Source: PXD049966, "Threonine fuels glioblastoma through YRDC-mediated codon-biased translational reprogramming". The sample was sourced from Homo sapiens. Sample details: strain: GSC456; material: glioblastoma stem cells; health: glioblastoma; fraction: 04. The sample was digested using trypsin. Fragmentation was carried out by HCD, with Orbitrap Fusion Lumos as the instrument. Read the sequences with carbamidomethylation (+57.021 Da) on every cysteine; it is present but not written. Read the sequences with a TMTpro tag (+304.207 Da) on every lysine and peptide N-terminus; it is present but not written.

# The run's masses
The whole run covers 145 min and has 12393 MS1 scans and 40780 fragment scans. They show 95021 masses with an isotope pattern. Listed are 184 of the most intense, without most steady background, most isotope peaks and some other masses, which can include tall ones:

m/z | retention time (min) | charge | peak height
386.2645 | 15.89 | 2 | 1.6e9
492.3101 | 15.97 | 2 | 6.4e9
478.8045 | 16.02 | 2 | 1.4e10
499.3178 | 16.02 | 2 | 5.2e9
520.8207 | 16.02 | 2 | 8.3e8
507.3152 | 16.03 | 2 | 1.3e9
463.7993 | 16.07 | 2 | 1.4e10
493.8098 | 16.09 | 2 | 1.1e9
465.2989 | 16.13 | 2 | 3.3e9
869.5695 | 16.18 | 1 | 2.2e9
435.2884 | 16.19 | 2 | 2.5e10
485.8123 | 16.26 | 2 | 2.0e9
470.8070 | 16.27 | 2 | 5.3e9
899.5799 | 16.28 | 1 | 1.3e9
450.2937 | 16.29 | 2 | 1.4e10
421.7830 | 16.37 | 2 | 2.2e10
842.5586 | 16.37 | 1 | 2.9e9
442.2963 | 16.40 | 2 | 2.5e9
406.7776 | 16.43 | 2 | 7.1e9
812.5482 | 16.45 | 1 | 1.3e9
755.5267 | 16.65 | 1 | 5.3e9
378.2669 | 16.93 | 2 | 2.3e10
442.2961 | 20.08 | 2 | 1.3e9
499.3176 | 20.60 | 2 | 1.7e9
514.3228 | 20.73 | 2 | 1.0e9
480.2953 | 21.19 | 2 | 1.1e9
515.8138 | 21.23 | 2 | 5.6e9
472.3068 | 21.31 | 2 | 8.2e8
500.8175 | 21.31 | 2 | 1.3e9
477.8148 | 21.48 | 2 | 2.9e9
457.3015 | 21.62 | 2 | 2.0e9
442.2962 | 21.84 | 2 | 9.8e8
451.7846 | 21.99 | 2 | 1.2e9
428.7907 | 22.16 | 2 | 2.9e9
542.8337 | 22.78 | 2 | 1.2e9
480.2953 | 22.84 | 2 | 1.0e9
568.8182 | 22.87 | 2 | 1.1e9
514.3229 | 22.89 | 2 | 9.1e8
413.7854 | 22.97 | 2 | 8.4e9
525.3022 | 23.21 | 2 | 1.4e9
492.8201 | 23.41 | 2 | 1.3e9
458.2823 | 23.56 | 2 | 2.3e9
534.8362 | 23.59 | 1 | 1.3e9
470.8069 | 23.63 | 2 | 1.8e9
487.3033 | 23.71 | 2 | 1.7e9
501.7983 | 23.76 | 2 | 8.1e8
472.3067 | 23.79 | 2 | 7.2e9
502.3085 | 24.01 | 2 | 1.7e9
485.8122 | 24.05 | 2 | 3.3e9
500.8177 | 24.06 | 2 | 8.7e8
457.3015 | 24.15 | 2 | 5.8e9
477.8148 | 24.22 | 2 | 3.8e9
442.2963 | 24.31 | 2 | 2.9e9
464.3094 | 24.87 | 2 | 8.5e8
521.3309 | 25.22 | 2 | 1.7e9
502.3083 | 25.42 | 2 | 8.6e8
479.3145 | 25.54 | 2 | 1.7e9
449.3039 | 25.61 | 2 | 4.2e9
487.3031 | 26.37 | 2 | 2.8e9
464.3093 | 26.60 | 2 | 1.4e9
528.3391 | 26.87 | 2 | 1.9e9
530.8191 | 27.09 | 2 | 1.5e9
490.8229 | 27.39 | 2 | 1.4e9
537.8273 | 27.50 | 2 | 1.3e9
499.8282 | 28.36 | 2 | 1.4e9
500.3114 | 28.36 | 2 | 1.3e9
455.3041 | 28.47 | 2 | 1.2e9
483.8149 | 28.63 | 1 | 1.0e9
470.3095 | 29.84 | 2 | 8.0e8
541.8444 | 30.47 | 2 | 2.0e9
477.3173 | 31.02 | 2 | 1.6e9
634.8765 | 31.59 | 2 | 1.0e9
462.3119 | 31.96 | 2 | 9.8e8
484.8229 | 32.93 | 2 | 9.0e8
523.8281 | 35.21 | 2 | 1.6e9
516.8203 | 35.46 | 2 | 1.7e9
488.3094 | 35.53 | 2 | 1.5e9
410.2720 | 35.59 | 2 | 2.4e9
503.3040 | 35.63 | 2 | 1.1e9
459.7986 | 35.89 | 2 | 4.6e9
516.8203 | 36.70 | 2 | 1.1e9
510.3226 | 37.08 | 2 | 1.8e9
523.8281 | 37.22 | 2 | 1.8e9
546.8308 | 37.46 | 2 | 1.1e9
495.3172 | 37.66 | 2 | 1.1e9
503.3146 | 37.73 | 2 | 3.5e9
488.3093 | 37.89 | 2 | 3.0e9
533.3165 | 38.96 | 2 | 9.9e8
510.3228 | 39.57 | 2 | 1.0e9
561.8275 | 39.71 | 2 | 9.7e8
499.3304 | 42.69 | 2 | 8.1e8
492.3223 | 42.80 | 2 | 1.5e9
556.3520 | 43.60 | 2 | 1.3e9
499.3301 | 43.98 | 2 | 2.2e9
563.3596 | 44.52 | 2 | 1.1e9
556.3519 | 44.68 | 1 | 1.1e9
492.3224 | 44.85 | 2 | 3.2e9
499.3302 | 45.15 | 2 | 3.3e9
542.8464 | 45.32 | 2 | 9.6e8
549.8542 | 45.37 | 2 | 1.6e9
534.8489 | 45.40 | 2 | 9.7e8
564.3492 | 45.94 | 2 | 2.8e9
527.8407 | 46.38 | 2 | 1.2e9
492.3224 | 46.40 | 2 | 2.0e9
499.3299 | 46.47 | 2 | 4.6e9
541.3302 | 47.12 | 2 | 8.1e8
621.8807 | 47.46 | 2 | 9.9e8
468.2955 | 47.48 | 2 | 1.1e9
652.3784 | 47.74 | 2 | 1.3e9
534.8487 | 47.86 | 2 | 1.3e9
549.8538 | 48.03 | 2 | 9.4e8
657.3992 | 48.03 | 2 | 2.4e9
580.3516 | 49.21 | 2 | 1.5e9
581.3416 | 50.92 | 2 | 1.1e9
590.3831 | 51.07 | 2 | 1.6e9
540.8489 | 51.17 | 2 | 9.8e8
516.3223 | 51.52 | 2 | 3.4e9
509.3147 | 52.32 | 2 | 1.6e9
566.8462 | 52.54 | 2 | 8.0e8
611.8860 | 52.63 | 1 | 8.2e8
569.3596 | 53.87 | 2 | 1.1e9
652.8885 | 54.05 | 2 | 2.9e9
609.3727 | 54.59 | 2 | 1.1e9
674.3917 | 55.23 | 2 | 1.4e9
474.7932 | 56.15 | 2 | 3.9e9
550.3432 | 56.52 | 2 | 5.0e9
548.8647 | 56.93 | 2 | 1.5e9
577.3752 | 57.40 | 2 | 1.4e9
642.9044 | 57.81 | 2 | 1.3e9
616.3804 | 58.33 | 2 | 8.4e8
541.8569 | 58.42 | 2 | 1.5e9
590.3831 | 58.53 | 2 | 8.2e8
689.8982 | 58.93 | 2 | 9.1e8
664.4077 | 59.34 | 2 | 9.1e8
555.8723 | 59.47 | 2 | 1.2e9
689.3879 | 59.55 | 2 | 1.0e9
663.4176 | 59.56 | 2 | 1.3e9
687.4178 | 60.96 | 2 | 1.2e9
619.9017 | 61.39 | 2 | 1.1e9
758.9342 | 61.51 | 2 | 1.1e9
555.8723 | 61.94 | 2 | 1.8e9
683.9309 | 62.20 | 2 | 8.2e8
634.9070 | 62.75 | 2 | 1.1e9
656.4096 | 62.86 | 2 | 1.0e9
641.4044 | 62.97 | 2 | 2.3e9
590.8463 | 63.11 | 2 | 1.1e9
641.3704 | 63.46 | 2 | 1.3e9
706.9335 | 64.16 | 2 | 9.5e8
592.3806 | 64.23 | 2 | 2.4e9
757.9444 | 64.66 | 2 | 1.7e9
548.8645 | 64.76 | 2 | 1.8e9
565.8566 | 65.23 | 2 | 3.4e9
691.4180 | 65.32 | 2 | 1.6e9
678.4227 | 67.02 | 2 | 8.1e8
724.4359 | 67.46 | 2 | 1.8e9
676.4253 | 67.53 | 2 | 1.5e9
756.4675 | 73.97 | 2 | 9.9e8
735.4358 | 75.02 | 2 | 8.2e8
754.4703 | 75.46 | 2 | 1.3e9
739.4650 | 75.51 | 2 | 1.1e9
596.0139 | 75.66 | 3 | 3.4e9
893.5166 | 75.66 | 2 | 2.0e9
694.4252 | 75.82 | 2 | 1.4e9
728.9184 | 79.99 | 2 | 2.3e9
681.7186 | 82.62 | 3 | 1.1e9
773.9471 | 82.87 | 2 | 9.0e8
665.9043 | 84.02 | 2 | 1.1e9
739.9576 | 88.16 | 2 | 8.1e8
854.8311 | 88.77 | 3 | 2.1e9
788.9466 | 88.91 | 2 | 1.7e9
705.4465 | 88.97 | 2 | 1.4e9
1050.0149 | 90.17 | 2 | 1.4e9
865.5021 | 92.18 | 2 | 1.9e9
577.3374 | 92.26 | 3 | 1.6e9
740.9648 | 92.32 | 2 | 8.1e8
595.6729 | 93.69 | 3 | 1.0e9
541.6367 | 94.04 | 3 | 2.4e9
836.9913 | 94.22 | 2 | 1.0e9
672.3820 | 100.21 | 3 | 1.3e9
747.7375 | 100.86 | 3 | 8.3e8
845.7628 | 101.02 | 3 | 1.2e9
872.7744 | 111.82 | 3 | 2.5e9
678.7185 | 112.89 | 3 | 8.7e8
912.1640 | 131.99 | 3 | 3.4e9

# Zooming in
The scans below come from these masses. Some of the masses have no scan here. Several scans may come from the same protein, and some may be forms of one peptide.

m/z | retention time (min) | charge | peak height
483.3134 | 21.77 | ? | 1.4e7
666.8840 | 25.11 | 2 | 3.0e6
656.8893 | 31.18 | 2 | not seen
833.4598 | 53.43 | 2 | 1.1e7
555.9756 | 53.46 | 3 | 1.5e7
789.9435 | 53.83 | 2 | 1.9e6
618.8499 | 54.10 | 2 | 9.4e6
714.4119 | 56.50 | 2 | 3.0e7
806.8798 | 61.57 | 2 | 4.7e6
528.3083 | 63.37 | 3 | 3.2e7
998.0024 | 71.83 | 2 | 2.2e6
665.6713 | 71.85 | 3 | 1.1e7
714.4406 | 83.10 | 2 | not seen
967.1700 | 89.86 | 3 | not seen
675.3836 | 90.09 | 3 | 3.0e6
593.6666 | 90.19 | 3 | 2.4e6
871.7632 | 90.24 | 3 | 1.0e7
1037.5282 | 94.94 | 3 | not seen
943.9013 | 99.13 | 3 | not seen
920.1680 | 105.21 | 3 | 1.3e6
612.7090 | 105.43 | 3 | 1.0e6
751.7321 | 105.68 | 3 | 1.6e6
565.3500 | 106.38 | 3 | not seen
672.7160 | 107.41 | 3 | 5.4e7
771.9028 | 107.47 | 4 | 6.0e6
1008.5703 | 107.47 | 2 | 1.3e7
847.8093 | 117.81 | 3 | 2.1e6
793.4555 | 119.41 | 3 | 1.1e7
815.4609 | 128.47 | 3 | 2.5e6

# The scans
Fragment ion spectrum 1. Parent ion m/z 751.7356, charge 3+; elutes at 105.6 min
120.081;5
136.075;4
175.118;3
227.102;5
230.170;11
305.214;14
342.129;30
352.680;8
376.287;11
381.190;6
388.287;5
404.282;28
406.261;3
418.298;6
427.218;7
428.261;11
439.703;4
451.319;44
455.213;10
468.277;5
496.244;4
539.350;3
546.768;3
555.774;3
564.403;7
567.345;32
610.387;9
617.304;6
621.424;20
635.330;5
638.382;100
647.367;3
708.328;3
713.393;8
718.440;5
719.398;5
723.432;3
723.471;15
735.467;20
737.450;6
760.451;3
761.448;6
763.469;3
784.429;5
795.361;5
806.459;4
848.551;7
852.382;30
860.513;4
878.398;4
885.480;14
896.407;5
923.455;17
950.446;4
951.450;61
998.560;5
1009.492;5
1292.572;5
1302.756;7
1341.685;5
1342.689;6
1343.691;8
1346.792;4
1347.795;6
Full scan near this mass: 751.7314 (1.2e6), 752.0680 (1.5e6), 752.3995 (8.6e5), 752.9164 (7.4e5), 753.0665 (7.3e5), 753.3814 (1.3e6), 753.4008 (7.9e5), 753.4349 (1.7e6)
Top candidate: SENCGVPEDLLNGLK
How sure: 90%
From: Tetratricopeptide repeat protein 1 (TTC1, Q99614)
Marked peaks:
951.450,b6
451.319,y1
852.382,b5
342.129,PED internal
621.424,y3
735.467,y4
923.455,a6
305.214,tag ion
455.213,PEDL internal
564.403,y2
848.551,y5
1302.756,y9
718.440,y4-NH3
795.361,b4
635.330,b3
1292.572,b9

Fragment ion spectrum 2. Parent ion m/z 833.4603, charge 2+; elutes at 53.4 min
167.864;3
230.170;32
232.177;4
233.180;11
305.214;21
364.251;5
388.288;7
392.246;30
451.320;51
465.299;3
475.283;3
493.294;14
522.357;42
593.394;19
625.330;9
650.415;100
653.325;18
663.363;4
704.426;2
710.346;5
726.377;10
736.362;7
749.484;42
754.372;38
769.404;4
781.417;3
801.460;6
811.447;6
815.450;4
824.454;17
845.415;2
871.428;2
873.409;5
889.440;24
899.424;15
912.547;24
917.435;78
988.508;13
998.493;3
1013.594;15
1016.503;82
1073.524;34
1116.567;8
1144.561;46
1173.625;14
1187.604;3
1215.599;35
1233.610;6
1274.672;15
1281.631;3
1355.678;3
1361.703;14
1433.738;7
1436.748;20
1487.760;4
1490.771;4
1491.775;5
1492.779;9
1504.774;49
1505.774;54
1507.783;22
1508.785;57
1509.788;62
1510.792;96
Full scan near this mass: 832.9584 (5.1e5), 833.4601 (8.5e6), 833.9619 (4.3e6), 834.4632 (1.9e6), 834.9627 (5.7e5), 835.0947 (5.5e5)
Top candidate: STCTYVGAAK
How sure: 99%
From: GMP reductase 2 (GMPR2, Q9P2T1) (or a close relative)
Marked peaks:
650.415,y4
1016.503,b6
917.435,b5
451.320,y1
1144.561,b8
522.357,y2
749.484,y5
754.372,b4
1215.599,b9
1073.524,b7
392.246,b1
889.440,a5
912.547,y6
305.214,tag ion
593.394,y3
653.325,b3
824.454,prec-H2O(2+)
899.424,b5-H2O
1274.672,y9
1013.594,y7
493.294,b2
1173.625,y8
988.508,a6
726.377,a4
625.330,a3
1116.567,a8
736.362,b4-H2O
364.251,a1
475.283,b2-H2O
465.299,a2
998.493,b6-H2O
1187.604,a9

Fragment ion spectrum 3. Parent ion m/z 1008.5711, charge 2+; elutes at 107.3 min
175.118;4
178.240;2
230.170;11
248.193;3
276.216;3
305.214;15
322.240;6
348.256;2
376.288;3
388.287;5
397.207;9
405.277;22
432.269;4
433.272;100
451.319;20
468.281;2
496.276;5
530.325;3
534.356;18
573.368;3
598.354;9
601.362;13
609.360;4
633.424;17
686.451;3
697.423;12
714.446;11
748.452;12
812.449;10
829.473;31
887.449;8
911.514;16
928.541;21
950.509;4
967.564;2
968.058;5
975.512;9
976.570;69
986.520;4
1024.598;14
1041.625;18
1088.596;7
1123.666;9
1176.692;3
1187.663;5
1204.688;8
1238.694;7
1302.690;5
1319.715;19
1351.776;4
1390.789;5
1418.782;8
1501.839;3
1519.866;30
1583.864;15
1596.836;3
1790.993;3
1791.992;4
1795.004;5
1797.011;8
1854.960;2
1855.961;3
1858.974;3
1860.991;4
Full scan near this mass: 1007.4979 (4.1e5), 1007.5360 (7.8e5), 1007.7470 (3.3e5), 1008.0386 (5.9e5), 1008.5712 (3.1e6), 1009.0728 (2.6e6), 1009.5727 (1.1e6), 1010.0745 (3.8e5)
Top candidate: QPALDVLYDVM[+15.9949]K
How sure: 99%
From: Eukaryotic translation initiation factor 3 subunit A (EIF3A, Q14152)
Marked peaks:
433.272,b1
976.570,prec-CH4SO(2+)
829.473,b5
1519.866,y11-CH4SO
405.277,a1
928.541,b6
451.319,y1
1319.715,b9
1041.625,b7
534.356,y2-CH4SO
633.424,y3-CH4SO
911.514,b6-NH3
1583.864,y11
305.214,tag ion
1024.598,b7-NH3
601.362,b3
748.452,y4-CH4SO
697.423,y3
714.446,b4
812.449,y4
397.207,PALD internal
598.354,y2
975.512,y5
1123.666,y7-CH4SO
1418.782,b10
1204.688,b8
1088.596,y6
1238.694,y8-CH4SO
496.276,PALDV internal
1390.789,a10
1187.663,y7
1302.690,y8
609.360,PALDVL internal
1351.776,y9-CH4SO
573.368,a3
686.451,a4
530.325,b2
1176.692,a8

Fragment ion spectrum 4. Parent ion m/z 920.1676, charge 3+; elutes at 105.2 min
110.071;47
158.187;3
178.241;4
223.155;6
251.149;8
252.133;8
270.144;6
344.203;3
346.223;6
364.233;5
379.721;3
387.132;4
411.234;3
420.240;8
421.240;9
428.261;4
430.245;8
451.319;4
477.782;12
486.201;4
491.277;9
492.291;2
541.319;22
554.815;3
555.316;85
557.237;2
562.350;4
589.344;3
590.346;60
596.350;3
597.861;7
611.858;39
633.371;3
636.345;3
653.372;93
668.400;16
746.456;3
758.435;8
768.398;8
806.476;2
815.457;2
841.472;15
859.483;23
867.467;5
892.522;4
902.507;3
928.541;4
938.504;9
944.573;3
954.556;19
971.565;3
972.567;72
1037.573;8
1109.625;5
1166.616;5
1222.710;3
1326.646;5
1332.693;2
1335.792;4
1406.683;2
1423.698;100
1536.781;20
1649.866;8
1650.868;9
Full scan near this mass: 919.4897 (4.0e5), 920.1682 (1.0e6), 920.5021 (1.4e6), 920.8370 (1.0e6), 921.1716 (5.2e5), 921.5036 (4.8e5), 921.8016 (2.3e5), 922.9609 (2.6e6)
Top candidate: DAVPATLHLLPCEVAVDGPAPVGR
How sure: 99%
From: Ribonuclease H2 subunit C (RNASEH2C, Q8TDP1)
Marked peaks:
1423.698,y14
653.372,y7
555.316,b8(2+)
972.567,b7
590.346,b3
110.071,immonium H
611.858,b9(2+)
859.483,b6
1536.781,y15
954.556,b7-H2O
668.400,b10(2+)
841.472,b6-H2O
491.277,b2
938.504,y10
1650.868,y16+i
252.133,PAT-H2O internal
251.149,LH internal
1649.866,y16
758.435,b5
1037.573,y11
768.398,y8
420.240,b1
223.155,LH-CO internal
270.144,PAT internal
867.467,y9
1326.646,y13
1109.625,b8
364.233,LHL internal
1166.616,y12
1335.792,b10
486.201,PCEV internal
387.132,PCE internal
428.261,y4
562.350,a3
1222.710,b9
411.234,y4-NH3
596.350,y6
633.371,PATLHL internal
944.573,a7
636.345,y7-NH3
1406.683,y14-NH3
557.237,PCEVA internal

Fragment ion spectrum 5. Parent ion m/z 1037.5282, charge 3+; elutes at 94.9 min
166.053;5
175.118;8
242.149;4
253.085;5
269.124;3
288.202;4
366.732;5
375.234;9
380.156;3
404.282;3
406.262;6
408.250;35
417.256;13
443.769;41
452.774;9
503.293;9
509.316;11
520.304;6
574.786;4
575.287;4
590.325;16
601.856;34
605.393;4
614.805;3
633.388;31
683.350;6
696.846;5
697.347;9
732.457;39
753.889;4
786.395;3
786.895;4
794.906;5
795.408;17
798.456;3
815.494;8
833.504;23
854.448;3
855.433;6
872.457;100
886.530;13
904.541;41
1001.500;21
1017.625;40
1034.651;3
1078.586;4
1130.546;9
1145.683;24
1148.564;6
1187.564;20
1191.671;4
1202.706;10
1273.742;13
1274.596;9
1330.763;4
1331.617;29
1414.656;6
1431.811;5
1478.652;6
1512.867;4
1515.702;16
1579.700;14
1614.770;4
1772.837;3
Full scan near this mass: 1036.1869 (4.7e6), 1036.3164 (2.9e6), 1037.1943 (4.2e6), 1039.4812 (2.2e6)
Top candidate: TGGLVTALQGAGTVTM[+15.9949]GSGEEPGQSGASLR via the M+1 peak
How sure: 99%
From: Protein mono-ADP-ribosyltransferase PARP10 (PARP10, Q53GL7)
Marked peaks:
872.457,y9
904.541,b7
1017.625,b8
732.457,b5
633.388,b4
1331.617,y14
1145.683,b9
833.504,b6
1001.500,y10
1187.564,y12
1515.702,y16-CH4SO
590.325,y6
1579.700,y16
886.530,b7-H2O
1273.742,b11
1202.706,b10
503.293,y5
375.234,y3
1274.596,y13
1130.546,y11
175.118,y1
815.494,b6-H2O
520.304,b3
406.262,b1
855.433,y9-NH3
1414.656,y15-CH4SO
1478.652,y15
1431.811,b13
605.393,a4
1330.763,b12
1512.867,b14-H2O
242.149,LQ internal
288.202,y2
1614.770,y17-CH4SO
1772.837,y19-CH4SO
854.448,y9-H2O

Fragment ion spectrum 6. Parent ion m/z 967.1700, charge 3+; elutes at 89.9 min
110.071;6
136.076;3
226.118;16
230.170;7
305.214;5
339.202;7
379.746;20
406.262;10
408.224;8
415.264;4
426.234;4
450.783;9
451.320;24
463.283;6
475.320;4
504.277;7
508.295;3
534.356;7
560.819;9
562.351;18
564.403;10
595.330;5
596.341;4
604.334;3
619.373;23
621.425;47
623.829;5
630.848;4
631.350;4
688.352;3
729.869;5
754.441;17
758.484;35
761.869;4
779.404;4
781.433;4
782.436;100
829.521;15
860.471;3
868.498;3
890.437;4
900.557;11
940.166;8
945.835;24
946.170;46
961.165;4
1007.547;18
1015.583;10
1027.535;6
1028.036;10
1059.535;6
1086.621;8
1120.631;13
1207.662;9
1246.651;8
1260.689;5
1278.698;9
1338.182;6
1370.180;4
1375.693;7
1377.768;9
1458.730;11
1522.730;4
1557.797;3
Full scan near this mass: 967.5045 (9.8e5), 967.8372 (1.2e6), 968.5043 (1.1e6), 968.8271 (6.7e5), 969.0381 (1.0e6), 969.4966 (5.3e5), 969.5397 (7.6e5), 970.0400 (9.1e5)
Top candidate: TGVGYPQLSAVM[+15.9949]ECADAAHGLK
How sure: 99%
From: GMP reductase 2 (GMPR2, Q9P2T1)
Marked peaks:
782.436,b5
621.425,y3
946.170,prec-CH4SO(3+)+i
758.484,y4
945.835,prec-CH4SO(3+)
451.320,y1
619.373,b4
379.746,y4(2+)
1007.547,b7
562.351,b3
754.441,a5
226.118,PQ internal
829.521,y5
1120.631,b8
900.557,y6
1458.730,y11-CH4SO
1015.583,y7
564.403,y2
1028.036,y17-CH4SO(2+)+i
406.262,b1
1278.698,b10
1207.662,b9
1377.768,b11
450.783,y6(2+)
1246.651,y9
1086.621,y8
1375.693,y10
534.356,a3
339.202,PQL internal
463.283,b2
1027.535,y17-CH4SO(2+)
110.071,immonium H
1059.535,y17(2+)
305.214,tag ion
729.869,y11-CH4SO(2+)
623.829,y9(2+)
1260.689,b10-H2O
426.234,PQLS internal
596.341,PQLSAV internal
961.165,prec-H2O(3+)
1522.730,y11
890.437,y14(2+)
761.869,y11(2+)
415.264,y5(2+)
136.076,immonium Y
508.295,y7(2+)
688.352,y10(2+)
1557.797,y12-CH4SO

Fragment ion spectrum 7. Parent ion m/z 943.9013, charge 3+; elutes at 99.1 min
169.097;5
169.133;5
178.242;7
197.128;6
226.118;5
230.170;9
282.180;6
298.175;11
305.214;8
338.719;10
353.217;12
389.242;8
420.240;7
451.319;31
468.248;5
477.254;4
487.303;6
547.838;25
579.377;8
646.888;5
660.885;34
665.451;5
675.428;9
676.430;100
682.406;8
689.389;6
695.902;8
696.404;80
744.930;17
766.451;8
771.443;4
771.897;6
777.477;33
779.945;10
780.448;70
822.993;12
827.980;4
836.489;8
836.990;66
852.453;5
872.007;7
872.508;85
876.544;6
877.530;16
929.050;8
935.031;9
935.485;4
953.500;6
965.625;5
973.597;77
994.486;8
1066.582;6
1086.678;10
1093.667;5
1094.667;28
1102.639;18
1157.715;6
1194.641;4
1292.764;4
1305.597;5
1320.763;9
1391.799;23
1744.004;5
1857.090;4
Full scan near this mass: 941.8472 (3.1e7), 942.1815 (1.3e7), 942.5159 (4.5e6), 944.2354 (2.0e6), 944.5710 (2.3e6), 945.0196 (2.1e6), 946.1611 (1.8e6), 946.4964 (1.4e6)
Top candidate: DKLEPEAPALALPVTPQK
How sure: 99%
From: RNA polymerase II-associated protein 1 (RPAP1, Q9BWH6)
Marked peaks:
676.430,y3
872.508,b11(2+)
696.404,b7(2+)
973.597,y6
780.448,b9(2+)
836.990,b10(2+)
660.885,b6(2+)
777.477,y4
451.319,y1
1094.667,b4
547.838,b4(2+)
1391.799,b7
744.930,b8(2+)
353.217,APAL internal
298.175,PVT internal
338.719,y3(2+)
1086.678,y7
1320.763,b6
929.050,b12(2+)
305.214,tag ion
389.242,y4(2+)
579.377,y2
420.240,b1
487.303,y6(2+)
197.128,PV internal
876.544,y5
282.180,PAL internal
1157.715,y8
169.133,PV-CO internal
226.118,PQ internal
169.097,AP internal
1744.004,b11
965.625,b3
771.443,b9-H2O(2+)
1857.090,b12
827.980,b10-H2O(2+)
1292.764,a6

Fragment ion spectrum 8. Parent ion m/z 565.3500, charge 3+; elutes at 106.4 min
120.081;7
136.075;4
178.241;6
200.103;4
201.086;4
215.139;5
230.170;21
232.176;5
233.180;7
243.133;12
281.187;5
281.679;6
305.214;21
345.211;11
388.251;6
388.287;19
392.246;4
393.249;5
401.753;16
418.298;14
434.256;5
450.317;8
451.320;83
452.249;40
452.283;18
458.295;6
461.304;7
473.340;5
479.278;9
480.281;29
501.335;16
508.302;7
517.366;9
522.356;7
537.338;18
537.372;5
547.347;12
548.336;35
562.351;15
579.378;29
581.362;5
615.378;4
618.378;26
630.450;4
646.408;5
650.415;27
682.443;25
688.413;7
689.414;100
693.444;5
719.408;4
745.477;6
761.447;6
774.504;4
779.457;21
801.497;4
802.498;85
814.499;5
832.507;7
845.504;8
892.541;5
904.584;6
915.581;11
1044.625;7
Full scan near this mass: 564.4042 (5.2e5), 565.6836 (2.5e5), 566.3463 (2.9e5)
Top candidate: ELAALLEAQK
How sure: 99%
From: Isoform 2 of Serine/threonine-protein kinase TAO2 (TAOK2, Q9UL54-2) (or a close relative)
Marked peaks:
689.414,b4
802.498,b5
451.320,y1
579.378,y2
650.415,y3
618.378,b3
779.457,y4
305.214,tag ion
562.351,y2-NH3
243.133,LE internal
915.581,b6
1044.625,b7
281.679,y2-NH3(2+)
761.447,y4-H2O
215.139,LE-CO internal
892.541,y5
434.256,b1
200.103,AQ internal
201.086,EA internal
774.504,a5

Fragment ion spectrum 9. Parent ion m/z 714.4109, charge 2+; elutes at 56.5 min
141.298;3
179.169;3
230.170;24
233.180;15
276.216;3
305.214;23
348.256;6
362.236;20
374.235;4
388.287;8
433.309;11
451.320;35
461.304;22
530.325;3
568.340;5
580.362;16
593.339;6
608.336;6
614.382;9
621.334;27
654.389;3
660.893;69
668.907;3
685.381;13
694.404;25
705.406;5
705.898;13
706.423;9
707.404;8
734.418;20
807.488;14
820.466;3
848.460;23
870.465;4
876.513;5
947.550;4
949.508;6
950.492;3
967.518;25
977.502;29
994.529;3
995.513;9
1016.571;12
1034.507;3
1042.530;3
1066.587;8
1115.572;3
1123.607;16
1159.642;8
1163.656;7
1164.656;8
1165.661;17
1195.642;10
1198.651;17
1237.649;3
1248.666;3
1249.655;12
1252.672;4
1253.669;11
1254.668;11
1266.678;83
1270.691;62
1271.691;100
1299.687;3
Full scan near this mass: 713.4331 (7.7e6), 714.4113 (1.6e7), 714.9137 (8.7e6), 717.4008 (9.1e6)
Top candidate: GVCLNEK
How sure: 99%
From: Insulin-like growth factor-binding protein 5 (IGFBP5, P24593)
Marked peaks:
451.320,y1
977.502,b6
621.334,b3
967.518,y5
694.404,y3
848.460,b5
305.214,tag ion
461.304,b2
734.418,b4
362.236,b1
580.362,y2
807.488,y4
705.898,prec-NH3(2+)
433.309,a2
706.423,a4
1066.587,y6
949.508,y5-H2O
593.339,a3
705.406,prec-H2O(2+)
820.466,a5
950.492,y5-NH3

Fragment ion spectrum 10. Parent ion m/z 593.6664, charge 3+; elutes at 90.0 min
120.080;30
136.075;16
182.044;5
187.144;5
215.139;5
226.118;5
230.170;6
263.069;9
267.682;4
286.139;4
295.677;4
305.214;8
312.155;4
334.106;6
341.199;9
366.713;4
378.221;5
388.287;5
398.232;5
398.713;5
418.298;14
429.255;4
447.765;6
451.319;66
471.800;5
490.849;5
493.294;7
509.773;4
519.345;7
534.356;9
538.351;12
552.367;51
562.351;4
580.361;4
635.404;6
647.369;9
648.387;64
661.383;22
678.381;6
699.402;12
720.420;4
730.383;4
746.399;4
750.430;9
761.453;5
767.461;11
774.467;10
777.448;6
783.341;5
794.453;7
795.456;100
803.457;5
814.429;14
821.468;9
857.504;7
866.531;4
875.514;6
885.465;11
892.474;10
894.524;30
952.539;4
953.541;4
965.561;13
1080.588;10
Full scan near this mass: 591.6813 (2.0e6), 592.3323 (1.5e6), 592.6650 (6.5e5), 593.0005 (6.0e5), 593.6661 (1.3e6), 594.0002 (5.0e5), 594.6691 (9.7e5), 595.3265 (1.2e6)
Top candidate: LTEFVADM[+15.9949]TK
How sure: 99%
From: Nucleosome-remodeling factor subunit BPTF (BPTF, Q12830)
Marked peaks:
795.456,b4
451.319,y1
648.387,b3
552.367,y2
894.524,b5
120.080,immonium F
418.298,b1
814.429,y4
965.561,b6
699.402,y3
767.461,a4
885.465,y5
1080.588,b7
750.430,y4-CH4SO
341.199,y3-H2O(2+)
534.356,y2-H2O
263.069,DM[+15.9949] internal
821.468,y5-CH4SO
305.214,tag ion
519.345,b2
635.404,y3-CH4SO
334.106,ADM[+15.9949] internal
777.448,b4-H2O
398.713,y4-H2O(2+)
267.682,y2-H2O(2+)
286.139,VAD internal
866.531,a5

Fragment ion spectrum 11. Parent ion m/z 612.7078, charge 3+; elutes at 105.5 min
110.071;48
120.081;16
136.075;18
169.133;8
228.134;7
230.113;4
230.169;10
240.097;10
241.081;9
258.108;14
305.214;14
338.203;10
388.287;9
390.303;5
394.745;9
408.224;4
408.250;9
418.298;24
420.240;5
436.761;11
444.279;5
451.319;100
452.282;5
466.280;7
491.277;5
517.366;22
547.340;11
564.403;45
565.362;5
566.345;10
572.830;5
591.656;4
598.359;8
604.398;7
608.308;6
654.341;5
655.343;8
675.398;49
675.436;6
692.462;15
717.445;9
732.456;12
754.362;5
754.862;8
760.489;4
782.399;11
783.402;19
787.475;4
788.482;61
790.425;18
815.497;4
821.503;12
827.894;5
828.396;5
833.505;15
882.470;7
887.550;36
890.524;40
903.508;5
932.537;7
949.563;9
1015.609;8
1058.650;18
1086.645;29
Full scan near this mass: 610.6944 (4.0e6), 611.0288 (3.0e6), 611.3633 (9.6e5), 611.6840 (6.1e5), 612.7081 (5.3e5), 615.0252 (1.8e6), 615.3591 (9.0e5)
Top candidate: LEQLVQEQLK
How sure: 99%
From: Bcl-2-like protein 12 (BCL2L12, Q9HB09)
Marked peaks:
451.319,y1
788.482,b4
675.398,b3
564.403,y2
887.550,b5
418.298,b1
692.462,y3
258.108,EQ internal
305.214,tag ion
821.503,y4
547.340,b2
240.097,EQ-H2O internal
949.563,y5
1015.609,b6
466.280,y5-H2O(2+)
932.537,y5-NH3
228.134,VQ internal
675.436,y3-NH3
390.303,a1
230.113,EQ-CO internal
760.489,a4

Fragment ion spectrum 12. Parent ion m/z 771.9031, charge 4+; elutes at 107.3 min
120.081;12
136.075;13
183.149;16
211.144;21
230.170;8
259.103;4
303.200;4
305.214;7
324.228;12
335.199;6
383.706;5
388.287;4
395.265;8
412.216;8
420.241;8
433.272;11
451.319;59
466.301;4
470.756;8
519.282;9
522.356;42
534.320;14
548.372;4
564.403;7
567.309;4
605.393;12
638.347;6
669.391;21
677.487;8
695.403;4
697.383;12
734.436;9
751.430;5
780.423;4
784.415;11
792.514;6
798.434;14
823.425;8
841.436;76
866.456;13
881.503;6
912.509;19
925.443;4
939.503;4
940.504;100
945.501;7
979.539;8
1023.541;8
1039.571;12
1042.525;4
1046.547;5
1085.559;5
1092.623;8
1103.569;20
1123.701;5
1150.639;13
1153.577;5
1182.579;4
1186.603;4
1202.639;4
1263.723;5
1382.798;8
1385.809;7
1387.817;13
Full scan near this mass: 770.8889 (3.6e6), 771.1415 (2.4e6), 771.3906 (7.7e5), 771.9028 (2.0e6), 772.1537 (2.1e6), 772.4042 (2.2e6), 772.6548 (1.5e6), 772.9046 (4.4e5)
Top candidate: QTYSGVPIIAANM[+15.9949]DTVGTFEM[+15.9949]AK
How sure: 99%
From: GMP reductase 2 (GMPR2, Q9P2T1)
Marked peaks:
940.504,b6
841.436,b5
451.319,y1
522.356,y2
669.391,y3
211.144,PI internal
1103.569,y7
912.509,a6
183.149,PI-CO internal
798.434,y4
534.320,b2
136.075,immonium Y
1150.639,b8
697.383,b3
120.081,immonium F
1039.571,y7-CH4SO
605.393,y3-CH4SO
324.228,PII internal
433.272,b1
784.415,b4
734.436,y4-CH4SO
823.425,b5-H2O
395.265,PIIA internal
945.501,y5
305.214,tag ion
881.503,y5-CH4SO
335.199,y3(2+)
1085.559,y7-H2O
1046.547,y6
1263.723,b9
1202.639,y8
303.200,y3-CH4SO(2+)
466.301,PIIAA internal
780.423,y4-H2O

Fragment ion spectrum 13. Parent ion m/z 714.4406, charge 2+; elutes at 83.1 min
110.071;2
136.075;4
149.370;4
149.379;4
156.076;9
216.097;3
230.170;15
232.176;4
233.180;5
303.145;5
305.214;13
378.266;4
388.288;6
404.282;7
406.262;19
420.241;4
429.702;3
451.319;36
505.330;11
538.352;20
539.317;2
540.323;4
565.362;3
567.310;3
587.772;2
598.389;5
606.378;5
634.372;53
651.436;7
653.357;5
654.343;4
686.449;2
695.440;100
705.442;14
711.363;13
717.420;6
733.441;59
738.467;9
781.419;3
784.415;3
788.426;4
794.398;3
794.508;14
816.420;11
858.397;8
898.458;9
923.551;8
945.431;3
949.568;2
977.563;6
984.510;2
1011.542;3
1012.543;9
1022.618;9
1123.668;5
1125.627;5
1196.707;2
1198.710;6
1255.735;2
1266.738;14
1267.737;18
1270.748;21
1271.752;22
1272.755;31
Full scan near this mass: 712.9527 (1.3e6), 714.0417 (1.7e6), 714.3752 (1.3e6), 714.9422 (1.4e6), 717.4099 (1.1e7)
Top candidate: TVEVPFK
How sure: 99%
From: GMP reductase 2 (GMPR2, Q9P2T1)
Marked peaks:
695.440,y3
733.441,b4
634.372,b3
451.319,y1
406.262,b1
794.508,y4
705.442,a4
305.214,tag ion
505.330,b2
1022.618,y6
923.551,y5
977.563,b6
606.378,a3
598.389,y2
378.266,a1
949.568,a6

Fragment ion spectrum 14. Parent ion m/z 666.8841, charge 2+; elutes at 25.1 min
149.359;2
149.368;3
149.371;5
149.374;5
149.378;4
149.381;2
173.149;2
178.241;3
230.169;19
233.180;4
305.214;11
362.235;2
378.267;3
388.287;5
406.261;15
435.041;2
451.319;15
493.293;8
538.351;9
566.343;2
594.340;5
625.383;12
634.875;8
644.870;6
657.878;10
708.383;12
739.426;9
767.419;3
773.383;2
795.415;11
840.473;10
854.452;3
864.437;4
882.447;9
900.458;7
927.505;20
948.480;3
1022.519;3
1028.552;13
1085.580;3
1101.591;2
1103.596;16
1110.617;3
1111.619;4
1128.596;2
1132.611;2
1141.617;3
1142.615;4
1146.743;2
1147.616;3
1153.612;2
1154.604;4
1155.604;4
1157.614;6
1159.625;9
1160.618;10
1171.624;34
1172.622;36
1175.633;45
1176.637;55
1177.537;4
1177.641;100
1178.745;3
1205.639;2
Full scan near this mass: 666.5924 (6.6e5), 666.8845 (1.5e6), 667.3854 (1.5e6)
Top candidate: TSTNSSK
How sure: 99%
From: Nucleosome-remodeling factor subunit BPTF (BPTF, Q12830)
Marked peaks:
927.505,y6
406.261,b1
451.319,y1
708.383,b4
625.383,y3
305.214,tag ion
795.415,b5
657.878,prec-H2O(2+)
840.473,y5
882.447,b6
739.426,y4
538.351,y2
493.293,b2
594.340,b3
864.437,b6-H2O
767.419,a5
378.267,a1
854.452,a6
566.343,a3

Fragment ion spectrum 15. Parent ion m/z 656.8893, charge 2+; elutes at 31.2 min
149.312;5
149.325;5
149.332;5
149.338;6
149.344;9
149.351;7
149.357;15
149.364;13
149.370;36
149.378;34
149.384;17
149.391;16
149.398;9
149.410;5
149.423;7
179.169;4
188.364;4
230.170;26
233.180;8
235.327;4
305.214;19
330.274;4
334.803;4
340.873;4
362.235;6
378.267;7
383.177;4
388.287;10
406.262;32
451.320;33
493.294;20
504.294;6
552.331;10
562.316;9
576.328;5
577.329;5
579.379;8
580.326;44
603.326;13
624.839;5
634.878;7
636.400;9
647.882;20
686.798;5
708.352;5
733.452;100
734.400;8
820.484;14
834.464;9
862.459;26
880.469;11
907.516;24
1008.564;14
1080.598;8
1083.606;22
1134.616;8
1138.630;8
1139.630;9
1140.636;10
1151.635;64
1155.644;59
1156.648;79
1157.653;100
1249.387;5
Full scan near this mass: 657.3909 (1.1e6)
Top candidate: TSSPGQK
How sure: 99%
From: Transcription initiation factor TFIID subunit 3 (TAF3, Q5VWG9)
Marked peaks:
733.452,y4
580.326,b3
451.320,y1
406.262,b1
862.459,b6
907.516,y6
493.294,b2
647.882,prec-H2O(2+)
305.214,tag ion
820.484,y5
552.331,a3
562.316,b3-H2O
834.464,a6
636.400,y3
734.400,b5
579.379,y2
378.267,a1

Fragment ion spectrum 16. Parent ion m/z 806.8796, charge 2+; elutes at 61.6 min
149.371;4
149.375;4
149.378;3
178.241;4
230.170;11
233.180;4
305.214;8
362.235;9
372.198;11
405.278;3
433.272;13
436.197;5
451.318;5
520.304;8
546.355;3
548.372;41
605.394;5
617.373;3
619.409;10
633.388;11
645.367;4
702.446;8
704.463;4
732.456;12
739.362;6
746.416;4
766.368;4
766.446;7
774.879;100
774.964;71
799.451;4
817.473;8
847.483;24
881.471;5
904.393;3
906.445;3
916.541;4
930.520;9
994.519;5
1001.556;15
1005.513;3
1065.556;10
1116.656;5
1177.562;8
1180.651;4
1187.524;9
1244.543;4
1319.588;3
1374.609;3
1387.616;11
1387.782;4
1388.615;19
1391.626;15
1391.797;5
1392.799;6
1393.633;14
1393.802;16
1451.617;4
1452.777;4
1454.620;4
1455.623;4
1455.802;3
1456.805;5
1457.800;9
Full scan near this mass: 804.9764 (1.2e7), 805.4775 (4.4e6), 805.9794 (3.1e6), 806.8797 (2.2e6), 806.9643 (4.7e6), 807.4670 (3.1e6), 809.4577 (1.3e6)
Top candidate: GPWTCVGDM[+15.9949]NR
How sure: 90%
From: Deoxyribonuclease-2-alpha (DNASE2, O00115)
Marked peaks:
774.879,prec-CH4SO(2+)
372.198,y3-CH4SO
1187.524,y10-CH4SO
362.235,b1
1177.562,b8
305.214,tag ion
436.197,y3
746.416,b4
645.367,b3
904.393,y8-CH4SO
1005.513,b6
617.373,a3
906.445,b5

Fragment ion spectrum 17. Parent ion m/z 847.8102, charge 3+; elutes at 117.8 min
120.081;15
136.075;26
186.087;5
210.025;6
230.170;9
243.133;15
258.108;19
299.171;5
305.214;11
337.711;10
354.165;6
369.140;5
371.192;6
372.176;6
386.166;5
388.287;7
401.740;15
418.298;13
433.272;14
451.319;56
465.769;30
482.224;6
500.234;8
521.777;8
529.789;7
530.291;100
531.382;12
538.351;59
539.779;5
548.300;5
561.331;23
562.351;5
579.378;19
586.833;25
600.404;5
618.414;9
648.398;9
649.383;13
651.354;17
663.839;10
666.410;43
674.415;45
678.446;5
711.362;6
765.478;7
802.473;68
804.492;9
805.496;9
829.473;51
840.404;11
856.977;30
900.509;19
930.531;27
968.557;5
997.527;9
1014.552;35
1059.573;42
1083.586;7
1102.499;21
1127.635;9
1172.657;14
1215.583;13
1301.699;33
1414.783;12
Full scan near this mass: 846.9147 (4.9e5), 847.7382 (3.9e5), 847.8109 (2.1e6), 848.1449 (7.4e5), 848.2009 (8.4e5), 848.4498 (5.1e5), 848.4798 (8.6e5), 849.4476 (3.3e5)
Top candidate: QQLQQELELLNAYQSK
How sure: 99%
From: Isoform 2 of Serine/threonine-protein kinase TAO2 (TAOK2, Q9UL54-2)
Marked peaks:
802.473,b4
538.351,y2
451.319,y1
829.473,y4
674.415,b3
666.410,y3
1059.573,b6
1014.552,y6
1301.699,b8
930.531,b5
136.075,immonium Y
561.331,b2
900.509,y5
258.108,QE internal
243.133,EL internal
1172.657,b7
433.272,b1
649.383,y3-NH3
1414.783,b9
305.214,tag ion
1127.635,y7
648.398,y3-H2O
997.527,y6-NH3
500.234,QELE internal
372.176,ELE internal
371.192,QEL internal
354.165,ELE-H2O internal
386.166,QQE internal
299.171,LNA internal
186.087,NA internal

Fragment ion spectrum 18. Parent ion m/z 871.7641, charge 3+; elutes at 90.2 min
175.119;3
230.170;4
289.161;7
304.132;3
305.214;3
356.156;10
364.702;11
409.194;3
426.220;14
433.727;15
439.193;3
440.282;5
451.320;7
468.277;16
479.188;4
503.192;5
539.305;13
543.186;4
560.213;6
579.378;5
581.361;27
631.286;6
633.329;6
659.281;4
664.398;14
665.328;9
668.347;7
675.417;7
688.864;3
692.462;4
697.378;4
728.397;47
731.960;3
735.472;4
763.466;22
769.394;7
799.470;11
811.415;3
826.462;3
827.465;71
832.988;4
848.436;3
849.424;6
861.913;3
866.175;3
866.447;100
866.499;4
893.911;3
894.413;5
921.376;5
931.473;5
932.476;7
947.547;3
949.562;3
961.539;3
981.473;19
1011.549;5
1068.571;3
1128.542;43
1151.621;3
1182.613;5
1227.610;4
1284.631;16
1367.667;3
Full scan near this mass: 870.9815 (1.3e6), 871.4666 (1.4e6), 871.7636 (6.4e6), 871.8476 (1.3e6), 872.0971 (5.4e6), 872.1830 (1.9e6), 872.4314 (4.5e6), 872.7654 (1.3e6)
Top candidate: YIM[+15.9949]VPSGNM[+15.9949]GVFDPTEIHNR
How sure: 99%
From: Protein cornichon homolog 4 (CNIH4, Q9P003)
Marked peaks:
866.447,y7
827.465,b4
728.397,b3
1128.542,y9
581.361,b2
763.466,b4-CH4SO
981.473,y8
468.277,b1
1284.631,y11
433.727,y7(2+)
426.220,y3
664.398,b3-CH4SO
539.305,y4
799.470,a4
356.156,PSGN internal
769.394,y6
289.161,y2
668.347,y5
560.213,PSGNM[+15.9949]G internal
849.424,y7-NH3
1011.549,b6
440.282,a1
503.192,PSGNM[+15.9949] internal
1182.613,b8
894.413,y16(2+)+i
1227.610,y10
175.119,y1
848.436,y7-H2O
947.547,b6-CH4SO
893.911,y16(2+)
1068.571,b7
305.214,tag ion
409.194,y3-NH3
304.132,M[+15.9949]GV internal
861.913,y16-CH4SO(2+)
1367.667,y12-CH4SO

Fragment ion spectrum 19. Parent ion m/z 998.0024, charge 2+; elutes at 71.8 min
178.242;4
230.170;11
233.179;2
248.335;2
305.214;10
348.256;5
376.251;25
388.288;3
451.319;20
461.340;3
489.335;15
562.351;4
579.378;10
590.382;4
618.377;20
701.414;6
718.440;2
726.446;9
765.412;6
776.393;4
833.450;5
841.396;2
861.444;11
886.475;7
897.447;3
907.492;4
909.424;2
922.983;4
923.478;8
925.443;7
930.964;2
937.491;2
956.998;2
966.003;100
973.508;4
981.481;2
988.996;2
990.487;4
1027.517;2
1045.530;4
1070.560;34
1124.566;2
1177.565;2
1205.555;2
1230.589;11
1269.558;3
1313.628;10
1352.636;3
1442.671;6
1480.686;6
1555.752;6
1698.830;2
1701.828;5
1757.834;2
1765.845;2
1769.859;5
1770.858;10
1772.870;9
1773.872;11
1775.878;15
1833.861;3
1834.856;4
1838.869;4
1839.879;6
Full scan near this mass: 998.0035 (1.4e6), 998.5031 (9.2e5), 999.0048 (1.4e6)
Top candidate: ALEM[+15.9949]CPSCFQK
How sure: 99%
From: Tetratricopeptide repeat protein 1 (TTC1, Q99614)
Marked peaks:
966.003,prec-CH4SO(2+)
1070.560,y6
376.251,b1
618.377,b3
451.319,y1
489.335,b2
861.444,b5-CH4SO
1230.589,y7
1313.628,y8-CH4SO
579.378,y2
305.214,tag ion
726.446,y3
886.475,y4
925.443,b5
701.414,b4-CH4SO
1442.671,y9-CH4SO
765.412,b4
1555.752,y10-CH4SO
1480.686,b10-CH4SO
348.256,a1
590.382,a3
1045.530,b7-CH4SO
973.508,y5
562.351,y2-NH3
897.447,a5
1269.558,b8
1352.636,b9-CH4SO
461.340,a2
1205.555,b8-CH4SO
988.996,prec-H2O(2+)

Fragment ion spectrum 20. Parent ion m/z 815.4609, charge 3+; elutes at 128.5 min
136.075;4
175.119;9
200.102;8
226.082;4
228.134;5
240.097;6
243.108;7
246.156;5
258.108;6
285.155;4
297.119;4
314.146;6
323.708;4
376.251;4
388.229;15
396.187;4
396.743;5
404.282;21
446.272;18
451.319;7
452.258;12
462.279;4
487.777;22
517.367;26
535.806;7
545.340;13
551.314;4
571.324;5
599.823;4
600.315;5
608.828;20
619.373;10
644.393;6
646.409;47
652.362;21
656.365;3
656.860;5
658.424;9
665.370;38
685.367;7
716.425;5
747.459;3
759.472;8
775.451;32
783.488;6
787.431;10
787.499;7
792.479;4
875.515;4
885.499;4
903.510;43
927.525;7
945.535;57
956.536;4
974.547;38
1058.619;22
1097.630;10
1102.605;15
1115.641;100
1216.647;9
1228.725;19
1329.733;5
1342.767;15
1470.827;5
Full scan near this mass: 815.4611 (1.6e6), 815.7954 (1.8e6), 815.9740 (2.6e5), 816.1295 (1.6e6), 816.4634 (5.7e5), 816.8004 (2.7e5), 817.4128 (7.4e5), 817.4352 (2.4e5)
Top candidate: VLEEQAQNLGLEGTLVSLAR
How sure: 99%
From: Protein mono-ADP-ribosyltransferase PARP10 (PARP10, Q53GL7)
Marked peaks:
1115.641,y11
945.535,y9
646.409,b3
903.510,b5
974.547,b6
775.451,b4
517.367,b2
1058.619,y10
404.282,b1
1228.725,y12
446.272,y4
1102.605,b7
1342.767,y13
545.340,y5
1097.630,y11-H2O
1216.647,b8
658.424,y6
175.119,y1
200.102,QA internal
759.472,y7
243.108,QN internal
927.525,y9-H2O
240.097,EQ-H2O internal
314.146,AQN internal
258.108,EQ internal
228.134,NL internal
246.156,y2
1329.733,b9
1470.827,y14
875.515,a5
885.499,b5-H2O
956.536,b6-H2O
285.155,NLG internal
747.459,a4

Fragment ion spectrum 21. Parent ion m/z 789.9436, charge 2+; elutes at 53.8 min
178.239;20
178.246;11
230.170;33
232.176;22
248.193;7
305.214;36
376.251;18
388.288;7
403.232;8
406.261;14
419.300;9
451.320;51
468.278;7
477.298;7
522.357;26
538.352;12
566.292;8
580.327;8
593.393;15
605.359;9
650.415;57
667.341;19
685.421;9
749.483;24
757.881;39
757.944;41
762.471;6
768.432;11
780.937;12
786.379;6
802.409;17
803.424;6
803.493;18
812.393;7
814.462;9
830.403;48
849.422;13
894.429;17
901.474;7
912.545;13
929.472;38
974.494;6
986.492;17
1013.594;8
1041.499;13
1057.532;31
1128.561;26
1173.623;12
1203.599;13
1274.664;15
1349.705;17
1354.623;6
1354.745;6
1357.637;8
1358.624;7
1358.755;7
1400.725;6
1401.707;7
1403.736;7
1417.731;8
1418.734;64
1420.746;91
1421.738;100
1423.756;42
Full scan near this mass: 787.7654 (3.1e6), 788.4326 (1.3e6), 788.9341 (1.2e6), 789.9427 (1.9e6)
Against scan 2, this peptide measures about 87.03 Da lighter. Shared peaks include scan 2's y1, y2, y3, y4, y5, y6, y7 and y8. Shifted by that mass: scan 2's b2 to 406.261 (b1 here), b3 to 566.292 (b2 here), b4 to 667.341 (b3 here), b5 to 830.403 (b4 here), b6 to 929.472 (b5 here).
Top candidate: TCTYVGAAK
How sure: 99%
From: GMP reductase 2 (GMPR2, Q9P2T1) (or a close relative)
Marked peaks:
650.415,y4
451.320,y1
830.403,b4
929.472,b5
305.214,tag ion
1057.532,b7
522.357,y2
1128.561,b8
749.483,y5
667.341,b3
986.492,b6
802.409,a4
593.393,y3
406.261,b1
912.545,y6
1173.623,y8
780.937,prec-H2O(2+)
1013.594,y7
566.292,b2
901.474,a5
812.393,b4-H2O

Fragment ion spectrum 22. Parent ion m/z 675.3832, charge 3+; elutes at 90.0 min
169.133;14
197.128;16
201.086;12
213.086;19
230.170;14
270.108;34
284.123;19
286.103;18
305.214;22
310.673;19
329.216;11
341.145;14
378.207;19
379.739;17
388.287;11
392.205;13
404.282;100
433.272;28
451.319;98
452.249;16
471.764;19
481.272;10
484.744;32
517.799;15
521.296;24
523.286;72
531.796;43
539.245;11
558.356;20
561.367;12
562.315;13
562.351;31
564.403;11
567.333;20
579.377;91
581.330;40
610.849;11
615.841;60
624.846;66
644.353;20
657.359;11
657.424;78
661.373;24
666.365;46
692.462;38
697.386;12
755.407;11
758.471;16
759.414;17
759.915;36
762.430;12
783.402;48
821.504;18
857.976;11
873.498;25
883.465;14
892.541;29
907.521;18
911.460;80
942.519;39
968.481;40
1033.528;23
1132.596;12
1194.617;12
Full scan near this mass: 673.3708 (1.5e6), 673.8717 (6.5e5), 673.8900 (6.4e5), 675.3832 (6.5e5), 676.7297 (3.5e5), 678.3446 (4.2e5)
Top candidate: VPGVTDCVAEIQK
How sure: 99%
From: Nucleosome-remodeling factor subunit BPTF (BPTF, Q12830)
Marked peaks:
404.282,b1
451.319,y1
579.377,y2
657.424,b4
692.462,y3
562.351,y2-NH3
892.541,y5
873.498,b6
1033.528,b7
305.214,tag ion
558.356,b3
821.504,y4
758.471,b5
561.367,y2-H2O
1132.596,b8

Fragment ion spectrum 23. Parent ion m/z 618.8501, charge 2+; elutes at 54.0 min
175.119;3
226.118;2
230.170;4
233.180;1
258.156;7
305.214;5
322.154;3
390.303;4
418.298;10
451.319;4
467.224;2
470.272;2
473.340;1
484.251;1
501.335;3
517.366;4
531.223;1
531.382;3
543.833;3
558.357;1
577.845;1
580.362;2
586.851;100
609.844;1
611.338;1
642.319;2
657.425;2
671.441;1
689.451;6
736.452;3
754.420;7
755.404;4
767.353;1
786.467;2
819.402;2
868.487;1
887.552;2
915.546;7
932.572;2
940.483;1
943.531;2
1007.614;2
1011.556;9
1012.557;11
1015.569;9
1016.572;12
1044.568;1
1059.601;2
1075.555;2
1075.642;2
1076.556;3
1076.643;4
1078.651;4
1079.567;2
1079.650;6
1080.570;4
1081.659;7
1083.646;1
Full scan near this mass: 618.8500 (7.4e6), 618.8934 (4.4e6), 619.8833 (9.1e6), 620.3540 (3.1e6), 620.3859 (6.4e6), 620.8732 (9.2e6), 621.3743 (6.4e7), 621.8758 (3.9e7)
Top candidate: IISAPEM[+15.9949]R
How sure: 90%
From: Insulin-like growth factor-binding protein 5 (IGFBP5, P24593)
Marked peaks:
586.851,prec-CH4SO(2+)
418.298,b1
915.546,b6
258.156,y2-CH4SO
689.451,b4
305.214,tag ion
755.404,y7-CH4SO
390.303,a1
322.154,y2
175.119,y1
531.382,b2
819.402,y7
887.552,a6
642.319,y6-CH4SO
609.844,prec-H2O(2+)
484.251,y4-CH4SO
531.223,y4-NH3
1044.568,b7-H2O
671.441,b4-H2O

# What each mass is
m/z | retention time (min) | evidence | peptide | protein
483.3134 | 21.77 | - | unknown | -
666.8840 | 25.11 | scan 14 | TSTNSSK | BPTF
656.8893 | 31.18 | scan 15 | TSSPGQK | TAF3
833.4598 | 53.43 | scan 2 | STCTYVGAAK | GMPR2 (or a close relative)
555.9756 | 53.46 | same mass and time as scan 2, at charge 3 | STCTYVGAAK | GMPR2 (or a close relative)
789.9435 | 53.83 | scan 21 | TCTYVGAAK | GMPR2 (or a close relative)
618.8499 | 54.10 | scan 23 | IISAPEM[+15.9949]R | IGFBP5
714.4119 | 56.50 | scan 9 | GVCLNEK | IGFBP5
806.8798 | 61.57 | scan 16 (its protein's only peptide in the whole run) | GPWTCVGDM[+15.9949]NR | DNASE2 (rests on one peptide)
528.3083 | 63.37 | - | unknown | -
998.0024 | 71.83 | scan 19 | ALEM[+15.9949]CPSCFQK | TTC1
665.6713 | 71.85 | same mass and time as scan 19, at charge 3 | ALEM[+15.9949]CPSCFQK | TTC1
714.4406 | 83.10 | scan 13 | TVEVPFK | GMPR2
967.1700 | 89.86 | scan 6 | TGVGYPQLSAVM[+15.9949]ECADAAHGLK | GMPR2
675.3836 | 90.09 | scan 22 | VPGVTDCVAEIQK | BPTF
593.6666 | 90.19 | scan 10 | LTEFVADM[+15.9949]TK | BPTF
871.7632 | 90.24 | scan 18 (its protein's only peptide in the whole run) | YIM[+15.9949]VPSGNM[+15.9949]GVFDPTEIHNR | CNIH4 (rests on one peptide)
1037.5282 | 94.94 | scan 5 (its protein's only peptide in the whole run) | TGGLVTALQGAGTVTM[+15.9949]GSGEEPGQSGASLR via the M+1 peak | PARP10 (rests on one peptide)
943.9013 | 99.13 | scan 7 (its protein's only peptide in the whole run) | DKLEPEAPALALPVTPQK | RPAP1 (rests on one peptide)
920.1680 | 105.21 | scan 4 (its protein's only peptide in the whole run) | DAVPATLHLLPCEVAVDGPAPVGR | RNASEH2C (rests on one peptide)
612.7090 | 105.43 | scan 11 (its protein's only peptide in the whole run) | LEQLVQEQLK | BCL2L12 (rests on one peptide)
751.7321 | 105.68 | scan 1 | SENCGVPEDLLNGLK | TTC1
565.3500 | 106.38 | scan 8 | ELAALLEAQK | TAOK2 (or a close relative)
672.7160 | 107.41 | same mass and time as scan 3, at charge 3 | QPALDVLYDVM[+15.9949]K | EIF3A
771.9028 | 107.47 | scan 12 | QTYSGVPIIAANM[+15.9949]DTVGTFEM[+15.9949]AK | GMPR2
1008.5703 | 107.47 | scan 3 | QPALDVLYDVM[+15.9949]K | EIF3A
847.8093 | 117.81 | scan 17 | QQLQQELELLNAYQSK | TAOK2
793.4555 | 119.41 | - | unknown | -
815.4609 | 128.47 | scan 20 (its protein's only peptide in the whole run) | VLEEQAQNLGLEGTLVSLAR | PARP10 (rests on one peptide)

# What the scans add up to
- Scans 1 and 19: 2 peptides of Tetratricopeptide repeat protein 1 (TTC1, Q99614). These scans cover residues 5-19 and 142-152 of its 292 residues.
- Scans 2, 6, 12, 13 and 21: 5 peptides of GMP reductase 2 (GMPR2, Q9P2T1). These scans cover residues 43-65, 192-213, 292-298 and 314-323 of its 348 residues. 2 of the peptides could also come from a close relative.
- Scans 5 and 20: 2 peptides of Protein mono-ADP-ribosyltransferase PARP10 (PARP10, Q53GL7). These scans cover residues 149-168 and 280-309 of its 1025 residues.
- Scans 8 and 17: 2 peptides of Isoform 2 of Serine/threonine-protein kinase TAO2 (TAOK2, Q9UL54-2). These scans cover residues 575-584 and 831-846 of its 1049 residues. 1 of the peptides could also come from a close relative.
- Scans 9 and 23: 2 peptides of Insulin-like growth factor-binding protein 5 (IGFBP5, P24593). These scans cover residues 98-104 and 177-184 of its 272 residues.
- Scans 10, 14 and 22: 3 peptides of Nucleosome-remodeling factor subunit BPTF (BPTF, Q12830). These scans cover residues 439-451, 1220-1226 and 2989-2998 of its 3046 residues.